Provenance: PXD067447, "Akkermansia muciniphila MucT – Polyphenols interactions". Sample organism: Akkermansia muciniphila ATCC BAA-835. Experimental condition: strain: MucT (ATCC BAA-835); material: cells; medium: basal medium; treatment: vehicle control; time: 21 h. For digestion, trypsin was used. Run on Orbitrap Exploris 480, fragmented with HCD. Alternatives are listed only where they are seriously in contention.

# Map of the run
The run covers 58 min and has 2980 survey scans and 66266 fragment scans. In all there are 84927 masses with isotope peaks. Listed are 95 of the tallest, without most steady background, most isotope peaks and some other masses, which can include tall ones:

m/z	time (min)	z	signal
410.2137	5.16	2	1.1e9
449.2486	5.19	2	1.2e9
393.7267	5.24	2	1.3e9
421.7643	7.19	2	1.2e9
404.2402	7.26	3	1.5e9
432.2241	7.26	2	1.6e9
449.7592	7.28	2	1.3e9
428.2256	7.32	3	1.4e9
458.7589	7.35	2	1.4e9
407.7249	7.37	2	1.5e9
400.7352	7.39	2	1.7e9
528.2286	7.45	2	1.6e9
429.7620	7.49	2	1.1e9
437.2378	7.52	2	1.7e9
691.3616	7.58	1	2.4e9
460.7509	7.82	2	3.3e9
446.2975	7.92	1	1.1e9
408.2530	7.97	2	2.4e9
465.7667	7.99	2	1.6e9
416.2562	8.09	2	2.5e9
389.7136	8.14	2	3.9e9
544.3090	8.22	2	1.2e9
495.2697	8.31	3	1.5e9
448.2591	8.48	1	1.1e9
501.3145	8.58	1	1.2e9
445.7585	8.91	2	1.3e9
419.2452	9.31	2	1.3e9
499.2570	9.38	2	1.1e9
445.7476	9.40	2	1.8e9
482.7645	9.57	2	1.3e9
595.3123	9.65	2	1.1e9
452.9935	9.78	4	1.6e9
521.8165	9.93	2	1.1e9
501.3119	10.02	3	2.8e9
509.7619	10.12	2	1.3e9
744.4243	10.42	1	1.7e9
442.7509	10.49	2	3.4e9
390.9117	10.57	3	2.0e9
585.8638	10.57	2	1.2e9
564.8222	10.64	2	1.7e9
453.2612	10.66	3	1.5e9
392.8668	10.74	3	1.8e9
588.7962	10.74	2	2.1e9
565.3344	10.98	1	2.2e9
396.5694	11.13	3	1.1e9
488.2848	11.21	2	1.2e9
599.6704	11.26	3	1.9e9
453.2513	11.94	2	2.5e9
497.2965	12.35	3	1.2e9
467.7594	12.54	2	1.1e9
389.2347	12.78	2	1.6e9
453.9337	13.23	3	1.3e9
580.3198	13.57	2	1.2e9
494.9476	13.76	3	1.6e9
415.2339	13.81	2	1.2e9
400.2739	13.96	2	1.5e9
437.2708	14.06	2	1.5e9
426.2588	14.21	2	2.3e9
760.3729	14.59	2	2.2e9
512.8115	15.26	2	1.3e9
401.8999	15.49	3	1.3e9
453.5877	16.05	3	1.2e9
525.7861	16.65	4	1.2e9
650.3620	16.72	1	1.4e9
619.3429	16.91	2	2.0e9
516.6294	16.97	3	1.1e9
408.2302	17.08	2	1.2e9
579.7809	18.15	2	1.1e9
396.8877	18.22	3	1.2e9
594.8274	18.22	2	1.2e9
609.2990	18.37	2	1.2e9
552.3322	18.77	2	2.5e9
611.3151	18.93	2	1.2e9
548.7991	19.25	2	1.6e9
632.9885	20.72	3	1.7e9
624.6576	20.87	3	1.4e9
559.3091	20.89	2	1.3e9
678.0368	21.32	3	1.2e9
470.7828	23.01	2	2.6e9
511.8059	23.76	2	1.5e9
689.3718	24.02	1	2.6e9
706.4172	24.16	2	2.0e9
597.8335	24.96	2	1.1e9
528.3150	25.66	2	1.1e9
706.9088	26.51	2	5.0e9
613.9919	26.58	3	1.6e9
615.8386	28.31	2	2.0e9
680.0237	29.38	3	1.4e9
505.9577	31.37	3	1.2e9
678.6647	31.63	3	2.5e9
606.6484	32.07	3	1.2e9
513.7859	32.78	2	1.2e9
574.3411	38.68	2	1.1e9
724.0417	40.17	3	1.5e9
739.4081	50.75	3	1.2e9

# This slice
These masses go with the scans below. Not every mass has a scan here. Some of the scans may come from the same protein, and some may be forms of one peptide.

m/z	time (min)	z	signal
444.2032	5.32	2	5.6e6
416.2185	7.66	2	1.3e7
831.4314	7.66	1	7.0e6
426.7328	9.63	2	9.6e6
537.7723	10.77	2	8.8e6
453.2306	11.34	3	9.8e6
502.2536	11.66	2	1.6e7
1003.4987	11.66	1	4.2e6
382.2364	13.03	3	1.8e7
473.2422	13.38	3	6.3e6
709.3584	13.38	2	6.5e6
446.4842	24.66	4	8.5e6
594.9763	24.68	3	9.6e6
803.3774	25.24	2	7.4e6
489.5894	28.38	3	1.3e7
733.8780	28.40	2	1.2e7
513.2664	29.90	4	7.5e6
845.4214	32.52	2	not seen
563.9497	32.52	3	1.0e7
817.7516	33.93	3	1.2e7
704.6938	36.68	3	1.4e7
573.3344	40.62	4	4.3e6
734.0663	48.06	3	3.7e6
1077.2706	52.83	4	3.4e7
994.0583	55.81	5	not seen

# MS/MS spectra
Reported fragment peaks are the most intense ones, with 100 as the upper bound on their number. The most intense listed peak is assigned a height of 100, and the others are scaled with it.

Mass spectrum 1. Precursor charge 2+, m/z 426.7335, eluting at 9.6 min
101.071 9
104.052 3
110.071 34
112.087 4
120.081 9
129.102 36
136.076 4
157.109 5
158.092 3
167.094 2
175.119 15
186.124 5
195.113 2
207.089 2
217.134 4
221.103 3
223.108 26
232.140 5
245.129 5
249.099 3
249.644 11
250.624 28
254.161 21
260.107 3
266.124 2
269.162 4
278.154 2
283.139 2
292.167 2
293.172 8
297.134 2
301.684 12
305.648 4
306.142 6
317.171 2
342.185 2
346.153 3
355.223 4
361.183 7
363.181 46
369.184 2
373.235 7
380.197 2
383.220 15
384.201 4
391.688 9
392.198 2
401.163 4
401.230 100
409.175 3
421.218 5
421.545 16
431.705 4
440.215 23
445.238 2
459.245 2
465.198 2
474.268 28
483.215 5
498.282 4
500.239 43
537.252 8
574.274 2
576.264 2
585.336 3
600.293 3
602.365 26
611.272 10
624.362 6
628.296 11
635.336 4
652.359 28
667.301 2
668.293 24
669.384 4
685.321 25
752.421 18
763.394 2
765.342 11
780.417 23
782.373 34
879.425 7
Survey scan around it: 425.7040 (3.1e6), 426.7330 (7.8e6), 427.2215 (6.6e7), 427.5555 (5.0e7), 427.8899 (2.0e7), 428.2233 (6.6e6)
Assigned peaks:
112.087 → immonium R-NH3
136.076 → immonium Y
157.109 → y1-H2O
158.092 → y1-NH3
175.119 → y1
223.108 → a2
232.140 → y2
293.172 → y5-NH3 2+
301.684 → y5 2+
361.183 → y3
383.220 → y6 2+
474.268 → y4
585.336 → y5-NH3
602.365 → y5
Proposed peptide: SYKIEGR
Conf.: near certain
Protein: Peptidase U32 (Amuc_0917, B2UQL4)
Another precursor seems to contribute: RPFPPGQHGMR (3+), giving b2 254.161, y3 363.181, b3 401.230, b4 498.282, y4 500.239, y5 628.296, b6 652.359, y6 685.321, b7 780.417, y7 782.373, y8 879.425

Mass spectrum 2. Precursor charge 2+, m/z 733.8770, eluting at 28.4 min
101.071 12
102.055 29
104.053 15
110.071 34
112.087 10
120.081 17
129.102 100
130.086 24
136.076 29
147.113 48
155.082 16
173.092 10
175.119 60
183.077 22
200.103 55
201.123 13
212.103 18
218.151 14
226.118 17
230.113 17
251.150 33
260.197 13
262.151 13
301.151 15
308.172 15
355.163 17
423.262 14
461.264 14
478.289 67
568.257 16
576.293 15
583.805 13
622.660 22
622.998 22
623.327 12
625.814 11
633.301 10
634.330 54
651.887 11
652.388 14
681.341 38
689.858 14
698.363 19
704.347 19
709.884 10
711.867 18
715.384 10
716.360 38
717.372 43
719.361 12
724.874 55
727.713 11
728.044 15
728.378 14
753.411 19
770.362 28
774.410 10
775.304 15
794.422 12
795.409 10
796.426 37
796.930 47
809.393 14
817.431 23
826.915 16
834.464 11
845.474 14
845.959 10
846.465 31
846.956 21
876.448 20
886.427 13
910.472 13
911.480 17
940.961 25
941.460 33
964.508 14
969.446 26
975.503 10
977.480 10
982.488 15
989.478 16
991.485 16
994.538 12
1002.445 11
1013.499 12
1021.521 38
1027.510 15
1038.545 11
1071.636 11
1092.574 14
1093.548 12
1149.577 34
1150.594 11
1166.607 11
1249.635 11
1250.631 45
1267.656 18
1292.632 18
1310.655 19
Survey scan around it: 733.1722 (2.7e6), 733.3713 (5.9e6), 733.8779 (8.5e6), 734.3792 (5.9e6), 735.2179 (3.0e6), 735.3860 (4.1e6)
Assigned peaks:
101.071 → immonium Q
112.087 → immonium R-NH3
120.081 → immonium F
175.119 → y1
183.077 → b2-NH3
200.103 → b2
212.103 → TGA-H2O internal
230.113 → TGA internal
301.151 → b3
461.264 → y3-NH3
478.289 → y3
576.293 → y4-NH3
583.805 → y10 2+
625.814 → y11-NH3 2+
633.301 → b7
634.330 → y11 2+
689.858 → y12-NH3 2+
698.363 → y12 2+
704.347 → y5-NH3
724.874 → precursor-H2O 2+
728.378 → b8-H2O
817.431 → y6-NH3
834.464 → y6
964.508 → y7-NH3
989.478 → b10
1021.521 → y8-NH3
1038.545 → y8
1092.574 → y9-NH3
1149.577 → y10-NH3
1166.607 → y10
1249.635 → y11-H2O
1250.631 → y11-NH3
1267.656 → y11
1292.632 → b12
Proposed peptide: AQTGAGFLQDFRR
Conf.: near certain
Protein: Peptidase U32 (Amuc_0917, B2UQL4)
Another precursor seems to contribute: LHGMELIDADKTYEPGAEVSSDLGDRKNPVYLK (5+), giving y1 147.113, b2 251.150, y2 260.197, b3 308.172, y3 423.262, b5 568.257, b6 681.341, b7 794.422

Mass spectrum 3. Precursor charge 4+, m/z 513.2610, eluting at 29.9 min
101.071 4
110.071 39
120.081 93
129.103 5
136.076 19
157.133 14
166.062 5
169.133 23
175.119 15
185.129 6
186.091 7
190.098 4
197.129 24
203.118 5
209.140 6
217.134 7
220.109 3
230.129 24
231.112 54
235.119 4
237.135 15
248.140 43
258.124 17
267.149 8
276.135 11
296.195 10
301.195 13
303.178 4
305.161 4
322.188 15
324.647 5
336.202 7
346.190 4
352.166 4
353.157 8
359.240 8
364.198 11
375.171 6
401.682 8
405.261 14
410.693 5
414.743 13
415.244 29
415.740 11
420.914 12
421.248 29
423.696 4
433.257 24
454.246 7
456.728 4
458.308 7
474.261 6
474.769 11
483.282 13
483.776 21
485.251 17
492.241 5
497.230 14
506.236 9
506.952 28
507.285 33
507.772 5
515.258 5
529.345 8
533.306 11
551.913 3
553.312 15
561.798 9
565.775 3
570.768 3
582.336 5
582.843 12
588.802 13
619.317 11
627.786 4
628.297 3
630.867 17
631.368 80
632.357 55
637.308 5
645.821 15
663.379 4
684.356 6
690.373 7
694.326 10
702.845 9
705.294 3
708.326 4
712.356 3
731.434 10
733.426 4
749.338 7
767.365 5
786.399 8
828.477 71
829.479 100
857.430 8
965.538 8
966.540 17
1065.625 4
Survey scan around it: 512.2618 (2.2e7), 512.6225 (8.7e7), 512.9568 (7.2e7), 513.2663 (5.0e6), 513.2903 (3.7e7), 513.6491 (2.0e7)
Assigned peaks:
101.071 → immonium Q
110.071 → immonium H
120.081 → immonium F
129.103 → y1-H2O
157.133 → a2
185.129 → b2
456.728 → y7 2+
561.798 → y9 2+
684.356 → y12 2+
702.845 → b13 2+
767.365 → b14 2+
786.399 → y14 2+
Proposed peptide: AIFFGFSGTPIHEENQKK
Conf.: very likely
Protein: Type I restriction enzyme endonuclease subunit (Amuc_1913, B2UNL0)
Another precursor seems to contribute: QFPVVHPVCAVALR (3+), giving y1 175.119, b2 276.135, y3 359.240, y4 458.308, y5 529.345, y6 632.357, y8 828.477, y9 965.538

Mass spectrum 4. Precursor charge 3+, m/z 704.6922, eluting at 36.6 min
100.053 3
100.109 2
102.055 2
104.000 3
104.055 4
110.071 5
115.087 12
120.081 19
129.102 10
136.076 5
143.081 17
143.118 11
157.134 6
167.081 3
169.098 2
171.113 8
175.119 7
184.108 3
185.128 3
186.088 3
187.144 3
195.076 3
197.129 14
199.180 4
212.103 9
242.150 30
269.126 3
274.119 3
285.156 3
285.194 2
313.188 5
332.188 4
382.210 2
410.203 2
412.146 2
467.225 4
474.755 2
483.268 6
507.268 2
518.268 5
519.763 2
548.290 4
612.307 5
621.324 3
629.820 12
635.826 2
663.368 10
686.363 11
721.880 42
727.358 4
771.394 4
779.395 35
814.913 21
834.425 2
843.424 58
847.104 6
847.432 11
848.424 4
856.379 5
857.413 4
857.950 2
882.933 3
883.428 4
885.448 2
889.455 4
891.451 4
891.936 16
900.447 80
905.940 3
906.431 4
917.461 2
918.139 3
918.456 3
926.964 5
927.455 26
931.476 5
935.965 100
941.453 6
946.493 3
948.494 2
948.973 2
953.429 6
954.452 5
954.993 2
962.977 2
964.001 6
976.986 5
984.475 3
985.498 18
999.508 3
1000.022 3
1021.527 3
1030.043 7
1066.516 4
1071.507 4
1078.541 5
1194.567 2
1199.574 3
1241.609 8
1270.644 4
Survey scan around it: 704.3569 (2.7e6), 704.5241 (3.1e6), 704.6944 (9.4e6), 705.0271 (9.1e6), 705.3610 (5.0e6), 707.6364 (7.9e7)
Assigned peaks:
115.087 → a2
120.081 → immonium F
136.076 → immonium Y
143.081 → b2
143.118 → AV-CO internal
157.134 → AI-CO internal
171.113 → AV internal
175.119 → y1
185.128 → AI internal
186.088 → AN internal
242.150 → b3
285.156 → VAN internal
285.194 → a4
313.188 → b4
332.188 → y5 2+
410.203 → b5-NH3
467.225 → b6-NH3
474.755 → y8 2+
507.268 → y4
548.290 → y9 2+
629.820 → y10 2+
663.368 → y5
686.363 → y11 2+
721.880 → y12 2+
779.395 → y13 2+
814.913 → y14 2+
834.425 → y15-H2O 2+
843.424 → y15 2+
891.936 → y16-NH3 2+
900.447 → y16 2+
926.964 → y17-H2O 2+
927.455 → y17-NH3 2+
931.476 → y8-NH3
935.965 → y17 2+
948.494 → y8
976.986 → y18-NH3 2+
985.498 → y18 2+
1078.541 → y9-NH3
1241.609 → y10-NH3
Proposed peptide: AAVANGADAIYFGLDRFNAR
Conf.: near certain
Protein: Peptidase U32 (Amuc_0917, B2UQL4)

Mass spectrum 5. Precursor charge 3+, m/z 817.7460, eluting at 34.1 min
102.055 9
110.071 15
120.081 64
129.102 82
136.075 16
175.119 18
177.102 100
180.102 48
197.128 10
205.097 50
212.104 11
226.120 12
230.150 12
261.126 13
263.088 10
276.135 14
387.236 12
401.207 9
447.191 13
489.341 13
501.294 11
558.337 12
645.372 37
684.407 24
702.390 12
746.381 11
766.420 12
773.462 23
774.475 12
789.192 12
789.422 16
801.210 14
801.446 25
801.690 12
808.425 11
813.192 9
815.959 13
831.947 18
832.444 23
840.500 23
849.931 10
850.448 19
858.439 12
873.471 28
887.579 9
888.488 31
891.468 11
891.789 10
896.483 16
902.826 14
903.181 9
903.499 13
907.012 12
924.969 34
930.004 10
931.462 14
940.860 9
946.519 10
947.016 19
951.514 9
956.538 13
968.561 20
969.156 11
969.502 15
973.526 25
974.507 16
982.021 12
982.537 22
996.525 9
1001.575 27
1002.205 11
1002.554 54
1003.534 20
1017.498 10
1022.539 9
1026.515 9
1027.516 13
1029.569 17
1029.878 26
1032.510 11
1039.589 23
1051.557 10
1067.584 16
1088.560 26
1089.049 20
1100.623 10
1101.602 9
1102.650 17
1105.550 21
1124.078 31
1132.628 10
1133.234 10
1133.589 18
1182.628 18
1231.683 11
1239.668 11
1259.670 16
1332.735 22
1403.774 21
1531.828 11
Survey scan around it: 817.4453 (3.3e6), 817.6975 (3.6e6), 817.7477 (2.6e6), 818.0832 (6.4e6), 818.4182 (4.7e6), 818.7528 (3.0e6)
Assigned peaks:
102.055 → immonium E
120.081 → immonium F
129.102 → y1-H2O
177.102 → a2
205.097 → b2
276.135 → b3
489.341 → y4
702.390 → y13 2+
766.420 → y14 2+
815.959 → y15 2+
873.471 → y16 2+
930.004 → y17 2+
973.526 → y18 2+
1022.539 → y19-NH3 2+
1088.560 → y20 2+
1102.650 → y10
1124.078 → y21 2+
1231.683 → y11
1332.735 → y12
1403.774 → y13
1531.828 → y14
Proposed peptide: GFADDSLDVQATENTGELVTKLK
Conf.: near certain
Protein: Type I restriction enzyme endonuclease subunit (Amuc_1913, B2UNL0)
Another precursor seems to contribute: IM(ox)GEITKITEGIATKGNYDLVLDKSAQALR (4+), giving y1 175.119, b2 261.126, b4 447.191, y5 558.337, y6 645.372, y7 773.462, b7 789.422, y8 888.488, y9 1001.575

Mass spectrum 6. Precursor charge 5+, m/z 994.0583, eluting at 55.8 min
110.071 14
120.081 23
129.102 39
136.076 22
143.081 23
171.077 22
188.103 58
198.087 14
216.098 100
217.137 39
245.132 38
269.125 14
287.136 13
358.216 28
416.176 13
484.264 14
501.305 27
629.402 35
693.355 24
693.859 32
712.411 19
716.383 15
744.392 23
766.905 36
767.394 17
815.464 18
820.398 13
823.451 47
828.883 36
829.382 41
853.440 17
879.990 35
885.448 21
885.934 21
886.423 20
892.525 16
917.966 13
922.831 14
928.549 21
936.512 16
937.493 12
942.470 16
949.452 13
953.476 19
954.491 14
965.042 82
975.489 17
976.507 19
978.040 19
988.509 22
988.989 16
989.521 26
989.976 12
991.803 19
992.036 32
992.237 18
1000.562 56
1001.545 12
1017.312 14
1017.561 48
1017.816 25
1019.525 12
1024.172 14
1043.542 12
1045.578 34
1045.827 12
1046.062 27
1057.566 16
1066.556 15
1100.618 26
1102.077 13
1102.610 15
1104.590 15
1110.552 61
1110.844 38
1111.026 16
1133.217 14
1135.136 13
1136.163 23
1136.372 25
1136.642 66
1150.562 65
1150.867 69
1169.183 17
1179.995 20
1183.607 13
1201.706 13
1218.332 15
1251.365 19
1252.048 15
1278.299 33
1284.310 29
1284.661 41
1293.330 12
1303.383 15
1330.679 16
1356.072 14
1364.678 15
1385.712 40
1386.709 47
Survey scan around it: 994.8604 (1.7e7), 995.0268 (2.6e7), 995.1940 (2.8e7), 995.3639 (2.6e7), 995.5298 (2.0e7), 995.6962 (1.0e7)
Assigned peaks: nothing assigned
Proposed peptide: unidentified

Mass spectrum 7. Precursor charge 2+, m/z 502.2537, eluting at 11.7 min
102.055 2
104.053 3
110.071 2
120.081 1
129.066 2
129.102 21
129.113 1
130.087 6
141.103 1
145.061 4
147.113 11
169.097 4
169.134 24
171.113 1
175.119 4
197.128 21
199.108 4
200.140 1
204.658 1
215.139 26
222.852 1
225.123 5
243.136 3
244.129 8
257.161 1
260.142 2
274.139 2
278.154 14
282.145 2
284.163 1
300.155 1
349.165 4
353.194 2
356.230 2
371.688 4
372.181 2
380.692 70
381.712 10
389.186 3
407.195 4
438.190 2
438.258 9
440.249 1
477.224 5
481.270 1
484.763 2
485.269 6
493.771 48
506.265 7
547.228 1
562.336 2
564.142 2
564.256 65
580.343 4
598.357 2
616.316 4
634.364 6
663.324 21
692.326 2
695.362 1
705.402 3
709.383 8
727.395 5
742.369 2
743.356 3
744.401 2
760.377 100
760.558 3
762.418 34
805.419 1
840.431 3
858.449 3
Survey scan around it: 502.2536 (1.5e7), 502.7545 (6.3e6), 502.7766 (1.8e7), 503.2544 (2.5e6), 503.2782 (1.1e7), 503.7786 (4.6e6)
Assigned peaks:
129.113 → immonium R
145.061 → b2
169.134 → VP-CO internal
175.119 → y1
197.128 → VP internal
244.129 → b3
284.163 → PVS internal
349.165 → y3
371.688 → y7-H2O 2+
372.181 → y7-NH3 2+
380.692 → y7 2+
440.249 → b5
477.224 → y4
547.228 → y5-NH3
564.256 → y5
663.324 → y6
742.369 → y7-H2O
743.356 → y7-NH3
760.377 → y7
Proposed peptide: SGVPVSQACR
Conf.: near certain
Protein: Type I restriction enzyme endonuclease subunit (Amuc_1913, B2UNL0)
Another precursor seems to contribute: ELGAKVEMK (2+), giving y1 147.113, b2 243.136, y2 278.154, b3 300.155, y3 407.195, y4 506.265, b6 598.357, y5 634.364, b7 727.395, y7 762.418

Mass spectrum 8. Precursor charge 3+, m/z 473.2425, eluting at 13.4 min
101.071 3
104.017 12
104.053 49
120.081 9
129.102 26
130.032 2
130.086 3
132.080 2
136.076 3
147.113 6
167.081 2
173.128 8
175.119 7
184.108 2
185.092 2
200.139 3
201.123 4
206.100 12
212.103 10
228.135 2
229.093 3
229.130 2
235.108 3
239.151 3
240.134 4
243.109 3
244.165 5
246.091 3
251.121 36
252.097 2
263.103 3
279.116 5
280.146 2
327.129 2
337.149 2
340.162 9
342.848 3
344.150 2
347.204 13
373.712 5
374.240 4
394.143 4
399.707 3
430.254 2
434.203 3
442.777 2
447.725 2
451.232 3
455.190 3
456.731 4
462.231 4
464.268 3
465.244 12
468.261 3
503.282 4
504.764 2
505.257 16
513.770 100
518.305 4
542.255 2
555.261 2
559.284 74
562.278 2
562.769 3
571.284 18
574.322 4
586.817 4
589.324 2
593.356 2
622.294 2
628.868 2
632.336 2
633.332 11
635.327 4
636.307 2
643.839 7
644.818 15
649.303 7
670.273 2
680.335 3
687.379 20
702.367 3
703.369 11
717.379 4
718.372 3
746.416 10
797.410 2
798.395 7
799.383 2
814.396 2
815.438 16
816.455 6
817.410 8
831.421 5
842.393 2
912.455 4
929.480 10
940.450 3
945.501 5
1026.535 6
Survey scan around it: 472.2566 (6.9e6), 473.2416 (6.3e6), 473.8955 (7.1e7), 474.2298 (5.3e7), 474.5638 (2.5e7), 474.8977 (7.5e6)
Assigned peaks:
104.053 → immonium M
129.102 → y1-H2O
130.086 → y1-NH3
147.113 → y1
246.091 → b2
374.240 → y4
503.282 → y5
542.255 → b10-H2O 2+
574.322 → y6
586.817 → y11 2+
635.327 → y12-NH3 2+
636.307 → b12 2+
643.839 → y12 2+
703.369 → y7
817.410 → y8
945.501 → y9
Proposed peptide: MNNIKNEAEGGLK
Conf.: near certain
Protein: Type I restriction enzyme endonuclease subunit (Amuc_1913, B2UNL0)
Another precursor seems to contribute: MFDPNQKPDTAR (3+), giving y1 175.119, b2 279.116, y3 347.204, b3 394.143, y4 462.231, y5 559.284, y6 687.379, y7 815.438, y8 929.480, y9 1026.535

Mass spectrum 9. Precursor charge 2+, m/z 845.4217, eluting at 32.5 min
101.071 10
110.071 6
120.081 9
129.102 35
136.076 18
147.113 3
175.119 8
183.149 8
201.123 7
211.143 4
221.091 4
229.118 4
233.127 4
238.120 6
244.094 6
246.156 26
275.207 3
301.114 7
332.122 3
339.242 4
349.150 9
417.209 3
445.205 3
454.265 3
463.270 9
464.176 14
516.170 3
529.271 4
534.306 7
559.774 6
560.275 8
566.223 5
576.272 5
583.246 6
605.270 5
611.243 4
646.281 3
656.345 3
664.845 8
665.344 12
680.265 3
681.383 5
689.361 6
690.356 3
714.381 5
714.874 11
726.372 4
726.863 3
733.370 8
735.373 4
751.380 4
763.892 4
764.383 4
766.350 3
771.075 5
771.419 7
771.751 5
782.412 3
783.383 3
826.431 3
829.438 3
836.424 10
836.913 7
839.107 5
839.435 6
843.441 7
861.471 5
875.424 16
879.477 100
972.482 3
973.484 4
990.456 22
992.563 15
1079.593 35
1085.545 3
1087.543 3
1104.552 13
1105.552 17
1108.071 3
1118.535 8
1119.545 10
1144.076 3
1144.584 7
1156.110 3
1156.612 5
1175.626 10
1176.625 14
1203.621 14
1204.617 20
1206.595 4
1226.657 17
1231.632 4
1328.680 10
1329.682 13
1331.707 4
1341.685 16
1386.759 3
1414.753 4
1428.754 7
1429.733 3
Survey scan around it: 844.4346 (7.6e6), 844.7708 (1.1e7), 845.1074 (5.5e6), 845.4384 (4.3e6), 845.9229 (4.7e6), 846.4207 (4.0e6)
Assigned peaks:
101.071 → immonium Q
120.081 → immonium F
129.102 → y1-H2O
136.076 → immonium Y
147.113 → y1
221.091 → b2
275.207 → y2
301.114 → GQD internal
332.122 → b3-NH3
349.150 → b3
463.270 → y4
464.176 → b4
534.306 → y5
583.246 → a5
605.270 → PTFAGM internal
611.243 → b5
680.265 → b6-H2O
681.383 → y6
726.372 → y13-H2O 2+
726.863 → y13-NH3 2+
735.373 → y13 2+
763.892 → y14 2+
782.412 → y7
836.424 → precursor-H2O 2+
836.913 → precursor-NH3 2+
861.471 → y8-H2O
879.477 → y8
992.563 → y9
1079.593 → y10
1226.657 → y11
1341.685 → y12
Proposed peptide: YGQDFSIPTFAGMKK
Conf.: near certain
Protein: Type I restriction enzyme endonuclease subunit (Amuc_1913, B2UNL0)
Another precursor seems to contribute: EVLMRVDFNVPLKDGEITNDAR (3+), giving y1 175.119, b2 229.118, y2 246.156, y5 576.272, y6 689.361, b7 843.441, y8 875.424, b9 1104.552, y10 1118.535, b10 1203.621, y11 1231.632, y12 1328.680

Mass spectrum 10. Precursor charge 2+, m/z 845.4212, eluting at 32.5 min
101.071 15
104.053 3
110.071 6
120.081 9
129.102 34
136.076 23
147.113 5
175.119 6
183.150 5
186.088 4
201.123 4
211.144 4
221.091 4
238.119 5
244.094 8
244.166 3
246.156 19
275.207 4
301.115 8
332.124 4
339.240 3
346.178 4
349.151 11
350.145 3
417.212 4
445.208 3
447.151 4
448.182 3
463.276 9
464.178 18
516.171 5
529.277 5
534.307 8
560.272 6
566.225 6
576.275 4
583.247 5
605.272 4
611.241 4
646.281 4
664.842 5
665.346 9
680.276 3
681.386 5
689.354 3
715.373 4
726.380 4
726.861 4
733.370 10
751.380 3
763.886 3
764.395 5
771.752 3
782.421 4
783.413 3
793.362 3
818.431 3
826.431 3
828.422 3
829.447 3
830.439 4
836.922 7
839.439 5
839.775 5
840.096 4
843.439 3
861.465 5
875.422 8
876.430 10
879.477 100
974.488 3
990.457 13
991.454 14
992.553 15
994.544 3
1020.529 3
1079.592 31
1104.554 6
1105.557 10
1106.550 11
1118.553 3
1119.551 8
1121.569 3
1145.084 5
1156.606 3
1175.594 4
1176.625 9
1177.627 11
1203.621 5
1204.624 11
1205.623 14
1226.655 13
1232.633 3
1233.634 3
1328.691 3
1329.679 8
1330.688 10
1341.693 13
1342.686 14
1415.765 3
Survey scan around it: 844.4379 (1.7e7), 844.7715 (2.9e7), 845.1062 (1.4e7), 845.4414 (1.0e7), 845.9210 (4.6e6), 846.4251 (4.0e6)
The same precursor as scan 9 and at about the same time. The peaks in common include that scan's y6, y7, y8, y9, y10, y11, y12 and y14 2+.
Assigned peaks:
101.071 → immonium Q
104.053 → immonium M
120.081 → immonium F
129.102 → y1-H2O
136.076 → immonium Y
147.113 → y1
183.150 → IP-CO internal
186.088 → GQ internal
201.123 → SI internal
211.144 → IP internal
221.091 → b2
244.094 → QD internal
275.207 → y2
301.115 → GQD internal
332.124 → b3-NH3
346.178 → PTF internal
349.151 → b3
417.212 → PTFA internal
447.151 → b4-NH3
448.182 → GQDF internal
463.276 → y4
464.178 → b4
534.307 → y5
583.247 → a5
605.272 → PTFAGM internal
611.241 → b5
680.276 → b6-H2O
681.386 → y6
726.380 → y13-H2O 2+
726.861 → y13-NH3 2+
763.886 → y14 2+
782.421 → y7
793.362 → b7-H2O
861.465 → y8-H2O
879.477 → y8
991.454 → b9-H2O
992.553 → y9
1079.592 → y10
1226.655 → y11
1341.693 → y12
1342.686 → y12 isotope
Proposed peptide: YGQDFSIPTFAGMKK
Conf.: near certain
Protein: Type I restriction enzyme endonuclease subunit (Amuc_1913, B2UNL0)
Another precursor seems to contribute: EVLMRVDFNVPLKDGEITNDAR (3+), giving y1 175.119, y2 246.156, y5 576.275, y6 689.354, b7 843.439, y8 875.422, b9 1104.554, b10 1203.621

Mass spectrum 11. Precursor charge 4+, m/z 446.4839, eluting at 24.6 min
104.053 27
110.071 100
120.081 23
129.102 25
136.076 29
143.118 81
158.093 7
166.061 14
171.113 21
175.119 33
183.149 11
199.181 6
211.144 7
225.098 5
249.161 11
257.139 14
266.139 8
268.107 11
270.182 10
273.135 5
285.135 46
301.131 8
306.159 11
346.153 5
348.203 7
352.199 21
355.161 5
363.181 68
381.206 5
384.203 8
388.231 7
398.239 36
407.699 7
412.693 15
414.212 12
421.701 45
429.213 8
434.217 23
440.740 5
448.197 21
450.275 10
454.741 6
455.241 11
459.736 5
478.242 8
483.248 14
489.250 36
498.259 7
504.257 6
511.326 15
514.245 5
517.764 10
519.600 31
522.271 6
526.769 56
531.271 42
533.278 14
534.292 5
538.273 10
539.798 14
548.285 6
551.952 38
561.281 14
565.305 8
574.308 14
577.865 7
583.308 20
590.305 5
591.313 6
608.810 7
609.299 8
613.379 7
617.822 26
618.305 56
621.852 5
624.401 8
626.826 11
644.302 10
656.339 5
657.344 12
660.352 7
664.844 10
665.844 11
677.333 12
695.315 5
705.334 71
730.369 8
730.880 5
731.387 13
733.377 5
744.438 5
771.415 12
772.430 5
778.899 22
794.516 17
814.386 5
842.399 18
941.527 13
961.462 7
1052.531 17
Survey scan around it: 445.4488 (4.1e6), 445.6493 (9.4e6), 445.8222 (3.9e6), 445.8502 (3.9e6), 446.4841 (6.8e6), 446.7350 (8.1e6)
Assigned peaks:
104.053 → immonium M
110.071 → immonium H
120.081 → immonium F
136.076 → immonium Y
143.118 → a2
158.093 → y1-NH3
171.113 → b2
175.119 → y1
183.149 → IP-CO internal
211.144 → IP internal
225.098 → HS internal
257.139 → FH-CO internal
266.139 → y5 2+
273.135 → HY-CO internal
285.135 → FH internal
301.131 → HY internal
306.159 → y2
346.153 → y3-NH3
348.203 → PLH internal
363.181 → y3
384.203 → VFH internal
412.693 → y8-H2O 2+
414.212 → HYI internal
421.701 → y8 2+
434.217 → y4
448.197 → FHY internal
455.241 → b4
478.242 → y9 2+
489.250 → y13 3+
514.245 → y5-NH3
517.764 → y10-H2O 2+
522.271 → PLHSS internal
526.769 → y10 2+
531.271 → y5
538.273 → y14 3+
539.798 → b9 2+
561.281 → FHYI internal
574.308 → b10-H2O 2+
583.308 → b10 2+
590.305 → a5
617.822 → b11-H2O 2+
618.305 → b5
626.826 → b11 2+
664.844 → y12 2+
705.334 → y7
731.387 → b6
733.377 → y13 2+
842.399 → y8
941.527 → b8
1052.531 → y10
Proposed peptide: AVFHYIPLHSSPAGMR
Conf.: near certain
Protein: TDP-4-keto-6-deoxy-D-glucose transaminase (Amuc_0501, B2UNW9)

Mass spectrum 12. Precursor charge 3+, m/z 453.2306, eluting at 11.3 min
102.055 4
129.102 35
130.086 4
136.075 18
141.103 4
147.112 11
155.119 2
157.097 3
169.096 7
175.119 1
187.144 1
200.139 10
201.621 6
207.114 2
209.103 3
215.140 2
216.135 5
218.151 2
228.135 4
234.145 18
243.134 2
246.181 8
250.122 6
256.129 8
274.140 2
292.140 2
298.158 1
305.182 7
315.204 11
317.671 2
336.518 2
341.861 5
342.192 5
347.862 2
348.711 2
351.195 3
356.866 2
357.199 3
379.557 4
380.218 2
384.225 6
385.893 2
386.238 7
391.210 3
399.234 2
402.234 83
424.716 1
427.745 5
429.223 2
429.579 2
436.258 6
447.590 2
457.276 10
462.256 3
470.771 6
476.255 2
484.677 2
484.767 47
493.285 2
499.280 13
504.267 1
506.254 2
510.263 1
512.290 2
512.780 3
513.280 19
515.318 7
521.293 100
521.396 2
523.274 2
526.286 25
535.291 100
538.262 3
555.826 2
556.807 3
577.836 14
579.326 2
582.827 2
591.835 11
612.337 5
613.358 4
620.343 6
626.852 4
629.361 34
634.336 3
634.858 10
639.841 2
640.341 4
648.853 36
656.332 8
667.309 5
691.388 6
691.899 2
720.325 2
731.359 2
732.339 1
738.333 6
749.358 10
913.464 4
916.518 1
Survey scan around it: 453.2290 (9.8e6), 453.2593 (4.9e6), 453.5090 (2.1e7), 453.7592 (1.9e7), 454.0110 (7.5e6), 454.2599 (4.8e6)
Assigned peaks:
102.055 → immonium E
129.102 → y1-H2O
130.086 → y1-NH3
136.075 → immonium Y
147.112 → y1
200.139 → y2-H2O
209.103 → b2
218.151 → y2
292.140 → b3-H2O
315.204 → y3
386.238 → y4
391.210 → b4-H2O
457.276 → y5
538.262 → b5
620.343 → y6
667.309 → b6
691.388 → y7
720.325 → b7-H2O
738.333 → b7
Proposed peptide: AHTVEEAYAAPAK
Conf.: very likely
Protein: Type I restriction enzyme endonuclease subunit (Amuc_1913, B2UNL0)

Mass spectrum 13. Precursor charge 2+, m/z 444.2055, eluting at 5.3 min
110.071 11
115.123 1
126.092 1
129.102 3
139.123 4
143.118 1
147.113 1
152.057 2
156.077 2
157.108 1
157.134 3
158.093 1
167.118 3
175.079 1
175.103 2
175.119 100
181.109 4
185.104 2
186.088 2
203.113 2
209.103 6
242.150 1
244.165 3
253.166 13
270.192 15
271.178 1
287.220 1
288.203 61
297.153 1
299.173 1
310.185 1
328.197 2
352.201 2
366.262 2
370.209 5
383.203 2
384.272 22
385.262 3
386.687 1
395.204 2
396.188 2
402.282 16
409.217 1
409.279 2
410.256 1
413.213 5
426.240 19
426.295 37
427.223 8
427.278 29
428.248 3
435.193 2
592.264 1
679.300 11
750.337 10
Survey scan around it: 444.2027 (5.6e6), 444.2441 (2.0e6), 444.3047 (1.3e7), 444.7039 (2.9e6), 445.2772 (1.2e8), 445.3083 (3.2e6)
Assigned peaks:
110.071 → immonium H
181.109 → a2
209.103 → b2
435.193 → precursor-H2O 2+
592.264 → y6
679.300 → y7
750.337 → y8
Proposed peptide: HASSSGARD
Conf.: very likely
Protein: 4Fe-4S ferredoxin-type domain-containing protein (Amuc_0440, B2UNG6)

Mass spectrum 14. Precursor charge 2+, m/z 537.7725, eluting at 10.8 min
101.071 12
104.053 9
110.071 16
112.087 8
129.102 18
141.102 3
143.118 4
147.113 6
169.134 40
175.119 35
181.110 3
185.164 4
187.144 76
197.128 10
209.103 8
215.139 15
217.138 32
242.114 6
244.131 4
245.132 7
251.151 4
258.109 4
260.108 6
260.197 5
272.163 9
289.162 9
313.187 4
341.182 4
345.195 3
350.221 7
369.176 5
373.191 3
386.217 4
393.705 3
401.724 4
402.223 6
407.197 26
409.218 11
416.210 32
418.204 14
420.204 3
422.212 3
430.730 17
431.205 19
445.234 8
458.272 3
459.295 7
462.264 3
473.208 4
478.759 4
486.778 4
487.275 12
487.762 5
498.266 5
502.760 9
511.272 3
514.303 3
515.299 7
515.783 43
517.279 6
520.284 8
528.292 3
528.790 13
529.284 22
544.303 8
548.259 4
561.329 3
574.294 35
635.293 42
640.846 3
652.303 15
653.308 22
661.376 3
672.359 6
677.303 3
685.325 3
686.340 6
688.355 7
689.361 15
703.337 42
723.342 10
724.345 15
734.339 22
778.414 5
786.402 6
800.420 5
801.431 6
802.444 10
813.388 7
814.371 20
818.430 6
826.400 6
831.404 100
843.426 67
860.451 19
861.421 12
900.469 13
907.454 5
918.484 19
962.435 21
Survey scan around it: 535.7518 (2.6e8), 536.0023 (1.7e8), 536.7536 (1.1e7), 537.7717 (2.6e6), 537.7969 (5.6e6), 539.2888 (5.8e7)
Compared with scan 7, the neutral mass is about 71.04 Da heavier. Recurring here: scan 7's b3 and y1. Moved by the same mass, divided by the ion's charge: that scan's y3 to 420.204, y4 to 548.259, y5 to 635.293, y7 2+ to 416.210.
Assigned peaks:
101.071 → immonium Q
112.087 → immonium R-NH3
175.119 → y1
244.131 → b3
313.187 → a4
341.182 → b4
416.210 → y7 2+
420.204 → y3
548.259 → y4
635.293 → y5
Proposed peptide: SGVPVSQAC(pam)R
Conf.: likely
Protein: Type I restriction enzyme endonuclease subunit (Amuc_1913, B2UNL0), if the peptide is right

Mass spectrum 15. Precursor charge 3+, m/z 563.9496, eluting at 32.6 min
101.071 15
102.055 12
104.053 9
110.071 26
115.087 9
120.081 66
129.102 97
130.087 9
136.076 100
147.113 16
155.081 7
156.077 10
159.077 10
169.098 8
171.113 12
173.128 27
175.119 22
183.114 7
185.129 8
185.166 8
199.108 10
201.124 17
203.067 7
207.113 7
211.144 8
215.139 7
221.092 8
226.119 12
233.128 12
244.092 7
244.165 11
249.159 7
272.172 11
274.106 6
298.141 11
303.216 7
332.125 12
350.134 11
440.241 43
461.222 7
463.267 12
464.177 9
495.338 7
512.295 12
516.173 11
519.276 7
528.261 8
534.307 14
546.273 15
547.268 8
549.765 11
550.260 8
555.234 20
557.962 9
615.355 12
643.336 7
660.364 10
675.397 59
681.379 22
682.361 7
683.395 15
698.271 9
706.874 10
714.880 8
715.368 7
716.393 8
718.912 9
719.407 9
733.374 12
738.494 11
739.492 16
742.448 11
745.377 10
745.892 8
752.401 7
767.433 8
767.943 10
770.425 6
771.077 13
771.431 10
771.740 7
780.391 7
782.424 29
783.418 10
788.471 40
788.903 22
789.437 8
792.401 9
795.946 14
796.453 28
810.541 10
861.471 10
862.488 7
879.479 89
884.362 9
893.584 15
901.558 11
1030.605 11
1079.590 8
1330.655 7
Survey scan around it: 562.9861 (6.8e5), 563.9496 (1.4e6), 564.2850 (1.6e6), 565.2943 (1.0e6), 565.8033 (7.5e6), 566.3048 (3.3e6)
The same neutral mass as scan 10, at another charge and at about the same time. The peaks in common include that scan's b4, y1, y4, y5, y6, y7, y8 and y10.
Assigned peaks:
101.071 → immonium Q
104.053 → immonium M
120.081 → immonium F
129.102 → y1-H2O
130.087 → y1-NH3
136.076 → immonium Y
147.113 → y1
221.092 → b2
332.125 → b3-NH3
350.134 → DFS internal
440.241 → y8 2+
463.267 → y4
464.177 → b4
534.307 → y5
681.379 → y6
698.271 → b6
782.424 → y7
861.471 → y8-H2O
879.479 → y8
1079.590 → y10
Proposed peptide: YGQDFSIPTFAGMKK
Conf.: near certain
Protein: Type I restriction enzyme endonuclease subunit (Amuc_1913, B2UNL0)

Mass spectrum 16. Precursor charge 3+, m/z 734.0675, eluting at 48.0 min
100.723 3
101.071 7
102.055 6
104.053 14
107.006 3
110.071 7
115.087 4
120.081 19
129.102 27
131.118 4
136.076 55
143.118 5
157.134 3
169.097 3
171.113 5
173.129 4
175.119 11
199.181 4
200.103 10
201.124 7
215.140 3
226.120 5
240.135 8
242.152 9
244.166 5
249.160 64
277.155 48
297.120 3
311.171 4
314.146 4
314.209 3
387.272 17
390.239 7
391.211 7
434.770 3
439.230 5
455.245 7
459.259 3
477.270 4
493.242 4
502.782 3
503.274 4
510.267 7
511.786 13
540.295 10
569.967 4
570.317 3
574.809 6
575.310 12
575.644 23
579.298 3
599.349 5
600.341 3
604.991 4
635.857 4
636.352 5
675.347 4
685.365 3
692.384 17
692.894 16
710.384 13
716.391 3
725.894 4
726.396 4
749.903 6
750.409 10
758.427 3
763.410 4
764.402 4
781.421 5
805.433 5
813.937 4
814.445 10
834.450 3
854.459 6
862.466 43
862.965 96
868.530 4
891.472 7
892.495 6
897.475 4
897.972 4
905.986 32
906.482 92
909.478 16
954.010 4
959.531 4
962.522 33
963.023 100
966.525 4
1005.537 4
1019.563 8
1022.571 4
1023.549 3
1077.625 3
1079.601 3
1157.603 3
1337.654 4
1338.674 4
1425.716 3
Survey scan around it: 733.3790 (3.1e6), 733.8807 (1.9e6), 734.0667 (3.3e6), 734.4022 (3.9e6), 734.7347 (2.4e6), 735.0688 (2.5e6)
Assigned peaks:
101.071 → immonium Q
136.076 → immonium Y
175.119 → y1
249.160 → a2
277.155 → b2
314.209 → LLS internal
387.272 → y3
390.239 → b3
434.770 → y7 2+
459.259 → b4-H2O
477.270 → b4
599.349 → y5
635.857 → y11 2+
685.365 → b6-NH3
692.384 → y12 2+
749.903 → y13 2+
750.409 → y13 2+ isotope
805.433 → y14-NH3 2+
813.937 → y14 2+
862.466 → y15 2+
868.530 → y7
897.475 → y16-NH3 2+
897.972 → y16-NH3 2+ isotope
905.986 → y16 2+
954.010 → y17-NH3 2+
962.522 → y17 2+
966.525 → y8-NH3
1079.601 → y9-NH3
Proposed peptide: YLLSPQDLCALDRIPDLVR
Conf.: likely
Lower-ranked matches: YLLSPQDLCAIDRIPDLVR, long shot
Protein: Peptidase U32 (Amuc_0917, B2UQL4)

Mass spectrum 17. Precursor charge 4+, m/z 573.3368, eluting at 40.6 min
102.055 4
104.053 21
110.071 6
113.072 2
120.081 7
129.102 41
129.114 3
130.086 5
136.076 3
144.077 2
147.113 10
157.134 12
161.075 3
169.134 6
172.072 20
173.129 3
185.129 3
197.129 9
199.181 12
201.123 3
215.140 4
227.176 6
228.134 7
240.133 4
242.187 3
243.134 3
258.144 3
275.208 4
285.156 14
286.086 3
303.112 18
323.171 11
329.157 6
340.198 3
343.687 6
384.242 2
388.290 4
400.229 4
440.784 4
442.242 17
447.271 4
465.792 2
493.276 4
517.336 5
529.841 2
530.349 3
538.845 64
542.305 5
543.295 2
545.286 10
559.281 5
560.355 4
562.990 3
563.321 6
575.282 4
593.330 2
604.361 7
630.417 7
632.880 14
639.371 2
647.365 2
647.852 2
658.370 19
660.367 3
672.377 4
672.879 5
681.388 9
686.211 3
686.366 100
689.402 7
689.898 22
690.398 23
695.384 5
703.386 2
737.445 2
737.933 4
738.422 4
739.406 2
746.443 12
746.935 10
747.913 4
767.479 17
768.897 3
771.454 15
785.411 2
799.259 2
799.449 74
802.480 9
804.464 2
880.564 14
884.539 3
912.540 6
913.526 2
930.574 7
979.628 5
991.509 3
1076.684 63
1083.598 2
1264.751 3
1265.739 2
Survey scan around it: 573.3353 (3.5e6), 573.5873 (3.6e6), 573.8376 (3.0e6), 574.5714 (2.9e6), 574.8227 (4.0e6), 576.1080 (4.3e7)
Assigned peaks:
102.055 → immonium E
104.053 → immonium M
110.071 → immonium H
129.102 → y1-H2O
129.114 → a1
130.086 → y1-NH3
144.077 → NG-CO internal
147.113 → y1
169.134 → PV-CO internal
172.072 → NG internal
197.129 → PV internal
199.181 → LL-CO internal
215.140 → IE-CO internal
227.176 → LL internal
228.134 → IN internal
242.187 → LK internal
243.134 → IE internal
275.208 → y2
285.156 → ING internal
303.112 → NGM internal
329.157 → b3
343.687 → b6 2+
384.242 → y6 2+
388.290 → y3
400.229 → b7 2+
440.784 → y7 2+
442.242 → b4
447.271 → PVIH internal
493.276 → IHIE internal
517.336 → y4
529.841 → y9-H2O 2+
538.845 → y9 2+
542.305 → b10 2+
560.355 → PVIHI internal
604.361 → y10 2+
630.417 → y5
632.880 → y11 2+
658.370 → a6
681.388 → y12-NH3 2+
686.366 → b6
689.402 → PVIHIE internal
689.898 → y12 2+
690.398 → y12 2+ isotope
737.933 → y13-NH3 2+
746.443 → y13 2+
767.479 → y6
771.454 → a7
799.449 → b7
880.564 → y7
884.539 → a8
912.540 → b8
979.628 → y8
1076.684 → y9
1083.598 → b10
1264.751 → y11
Proposed peptide: RGDLMLLINGMPVIHIELKK
Conf.: near certain
Protein: Type I restriction enzyme endonuclease subunit (Amuc_1913, B2UNL0)

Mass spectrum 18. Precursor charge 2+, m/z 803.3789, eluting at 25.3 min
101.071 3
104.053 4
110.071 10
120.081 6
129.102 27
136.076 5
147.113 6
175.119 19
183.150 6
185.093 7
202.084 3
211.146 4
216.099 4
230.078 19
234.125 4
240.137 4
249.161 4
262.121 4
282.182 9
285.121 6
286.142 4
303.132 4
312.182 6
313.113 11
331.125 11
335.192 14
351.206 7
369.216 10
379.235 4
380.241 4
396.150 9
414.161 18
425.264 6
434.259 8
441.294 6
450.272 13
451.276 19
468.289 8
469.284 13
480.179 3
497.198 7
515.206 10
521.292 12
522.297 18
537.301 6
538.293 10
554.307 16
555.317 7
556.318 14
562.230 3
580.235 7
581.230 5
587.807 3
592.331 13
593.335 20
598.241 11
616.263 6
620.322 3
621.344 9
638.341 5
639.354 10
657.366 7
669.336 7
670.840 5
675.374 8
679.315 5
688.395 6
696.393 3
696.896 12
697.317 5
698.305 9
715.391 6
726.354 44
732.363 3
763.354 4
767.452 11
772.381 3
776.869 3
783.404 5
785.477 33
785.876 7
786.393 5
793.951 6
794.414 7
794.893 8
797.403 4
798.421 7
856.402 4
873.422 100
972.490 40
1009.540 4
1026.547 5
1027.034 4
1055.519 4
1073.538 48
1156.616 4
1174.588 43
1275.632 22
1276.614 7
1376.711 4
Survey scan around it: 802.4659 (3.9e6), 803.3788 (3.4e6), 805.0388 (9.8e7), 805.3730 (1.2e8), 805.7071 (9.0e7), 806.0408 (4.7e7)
Assigned peaks:
110.071 → immonium H
120.081 → immonium F
175.119 → y1
202.084 → a2
216.099 → NT internal
230.078 → b2
303.132 → a3
312.182 → y2
313.113 → b3-H2O
331.125 → b3
414.161 → b4-H2O
425.264 → y3
515.206 → b5-H2O
554.307 → y4
616.263 → b6-H2O
669.336 → y5
726.354 → y6
856.402 → y7-NH3
873.422 → y7
972.490 → y8
1055.519 → y9-H2O
1073.538 → y9
1174.588 → y10
1275.632 → y11
Proposed peptide: DNTTTTVFGDELHR
Conf.: near certain
Protein: Type I restriction enzyme endonuclease subunit (Amuc_1913, B2UNL0)

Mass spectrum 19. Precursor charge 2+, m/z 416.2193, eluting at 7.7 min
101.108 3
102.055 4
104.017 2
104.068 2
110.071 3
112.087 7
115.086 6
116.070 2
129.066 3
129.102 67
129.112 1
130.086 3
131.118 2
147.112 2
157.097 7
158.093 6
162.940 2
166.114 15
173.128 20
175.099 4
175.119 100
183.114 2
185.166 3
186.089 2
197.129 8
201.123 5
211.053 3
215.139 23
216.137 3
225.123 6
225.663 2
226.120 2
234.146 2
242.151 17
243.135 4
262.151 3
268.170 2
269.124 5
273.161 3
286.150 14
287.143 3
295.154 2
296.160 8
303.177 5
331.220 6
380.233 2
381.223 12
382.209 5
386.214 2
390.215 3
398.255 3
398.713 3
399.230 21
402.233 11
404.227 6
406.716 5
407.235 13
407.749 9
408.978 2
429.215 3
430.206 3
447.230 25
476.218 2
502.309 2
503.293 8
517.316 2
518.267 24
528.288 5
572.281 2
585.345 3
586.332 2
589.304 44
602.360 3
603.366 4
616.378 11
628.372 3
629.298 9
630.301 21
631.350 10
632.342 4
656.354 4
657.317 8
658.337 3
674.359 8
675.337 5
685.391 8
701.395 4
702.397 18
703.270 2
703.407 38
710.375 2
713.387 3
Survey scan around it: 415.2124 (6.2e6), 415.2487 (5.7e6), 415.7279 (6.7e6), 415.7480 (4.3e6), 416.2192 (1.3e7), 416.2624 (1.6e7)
Assigned peaks:
102.055 → a1
112.087 → immonium R-NH3
129.112 → immonium R
158.093 → y1-NH3
175.119 → y1
215.139 → a2
225.123 → b2-H2O
243.135 → b2
262.151 → y2
286.150 → y6-H2O 2+
295.154 → y6 2+
296.160 → b3-H2O
390.215 → y3
429.215 → y4-H2O
430.206 → y4-NH3
447.230 → y4
518.267 → y5
572.281 → y6-NH3
589.304 → y6
657.317 → b7
702.397 → y7
Proposed peptide: EIAAGQSR
Conf.: near certain
Protein: Type I restriction enzyme endonuclease subunit (Amuc_1913, B2UNL0)

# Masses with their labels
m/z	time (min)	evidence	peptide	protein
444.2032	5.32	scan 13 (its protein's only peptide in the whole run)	HASSSGARD	4Fe-4S ferredoxin-type domain-containing protein (B2UNG6) (rests on one peptide)
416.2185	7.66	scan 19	EIAAGQSR	Type I restriction enzyme endonuclease subunit (B2UNL0)
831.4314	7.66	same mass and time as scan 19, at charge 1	EIAAGQSR	Type I restriction enzyme endonuclease subunit (B2UNL0)
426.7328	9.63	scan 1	SYKIEGR	Peptidase U32 (B2UQL4)
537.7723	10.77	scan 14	SGVPVSQAC(pam)R (uncertain)	Type I restriction enzyme endonuclease subunit (B2UNL0), if the peptide is right
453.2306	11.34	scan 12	AHTVEEAYAAPAK	Type I restriction enzyme endonuclease subunit (B2UNL0)
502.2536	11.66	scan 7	SGVPVSQACR	Type I restriction enzyme endonuclease subunit (B2UNL0)
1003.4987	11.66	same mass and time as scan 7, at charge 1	SGVPVSQACR	Type I restriction enzyme endonuclease subunit (B2UNL0)
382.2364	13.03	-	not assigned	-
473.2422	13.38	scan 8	MNNIKNEAEGGLK	Type I restriction enzyme endonuclease subunit (B2UNL0)
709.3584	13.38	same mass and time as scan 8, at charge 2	MNNIKNEAEGGLK	Type I restriction enzyme endonuclease subunit (B2UNL0)
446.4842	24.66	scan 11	AVFHYIPLHSSPAGMR	TDP-4-keto-6-deoxy-D-glucose transaminase (B2UNW9)
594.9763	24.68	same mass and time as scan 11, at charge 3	AVFHYIPLHSSPAGMR	TDP-4-keto-6-deoxy-D-glucose transaminase (B2UNW9)
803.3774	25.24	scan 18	DNTTTTVFGDELHR	Type I restriction enzyme endonuclease subunit (B2UNL0)
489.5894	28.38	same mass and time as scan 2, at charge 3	AQTGAGFLQDFRR	Peptidase U32 (B2UQL4)
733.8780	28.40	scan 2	AQTGAGFLQDFRR	Peptidase U32 (B2UQL4)
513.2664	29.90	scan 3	AIFFGFSGTPIHEENQKK	Type I restriction enzyme endonuclease subunit (B2UNL0)
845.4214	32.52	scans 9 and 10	YGQDFSIPTFAGMKK	Type I restriction enzyme endonuclease subunit (B2UNL0)
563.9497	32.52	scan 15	YGQDFSIPTFAGMKK	Type I restriction enzyme endonuclease subunit (B2UNL0)
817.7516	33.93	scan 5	GFADDSLDVQATENTGELVTKLK	Type I restriction enzyme endonuclease subunit (B2UNL0)
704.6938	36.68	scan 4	AAVANGADAIYFGLDRFNAR	Peptidase U32 (B2UQL4)
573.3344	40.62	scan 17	RGDLMLLINGMPVIHIELKK	Type I restriction enzyme endonuclease subunit (B2UNL0)
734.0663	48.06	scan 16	YLLSPQDLCALDRIPDLVR (I or L uncertain)	Peptidase U32 (B2UQL4)
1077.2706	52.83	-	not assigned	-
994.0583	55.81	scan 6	not assigned	-

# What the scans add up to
- Scans 1, 2, 4 and 16: 4 peptides of Peptidase U32 (Amuc_0917, B2UQL4). These scans cover residues 32-51, 236-254, 259-265 and 765-777 of its 835 residues.
- Scans 3, 5, 7, 8, 9, 10, 12, 15, 17, 18 and 19: 9 peptides of Type I restriction enzyme endonuclease subunit (Amuc_1913, B2UNL0). These scans cover residues 114-121, 141-170, 340-362, 378-390, 428-459, 498-510 and 631-645 of its 1039 residues. Scan 14 may belong here too.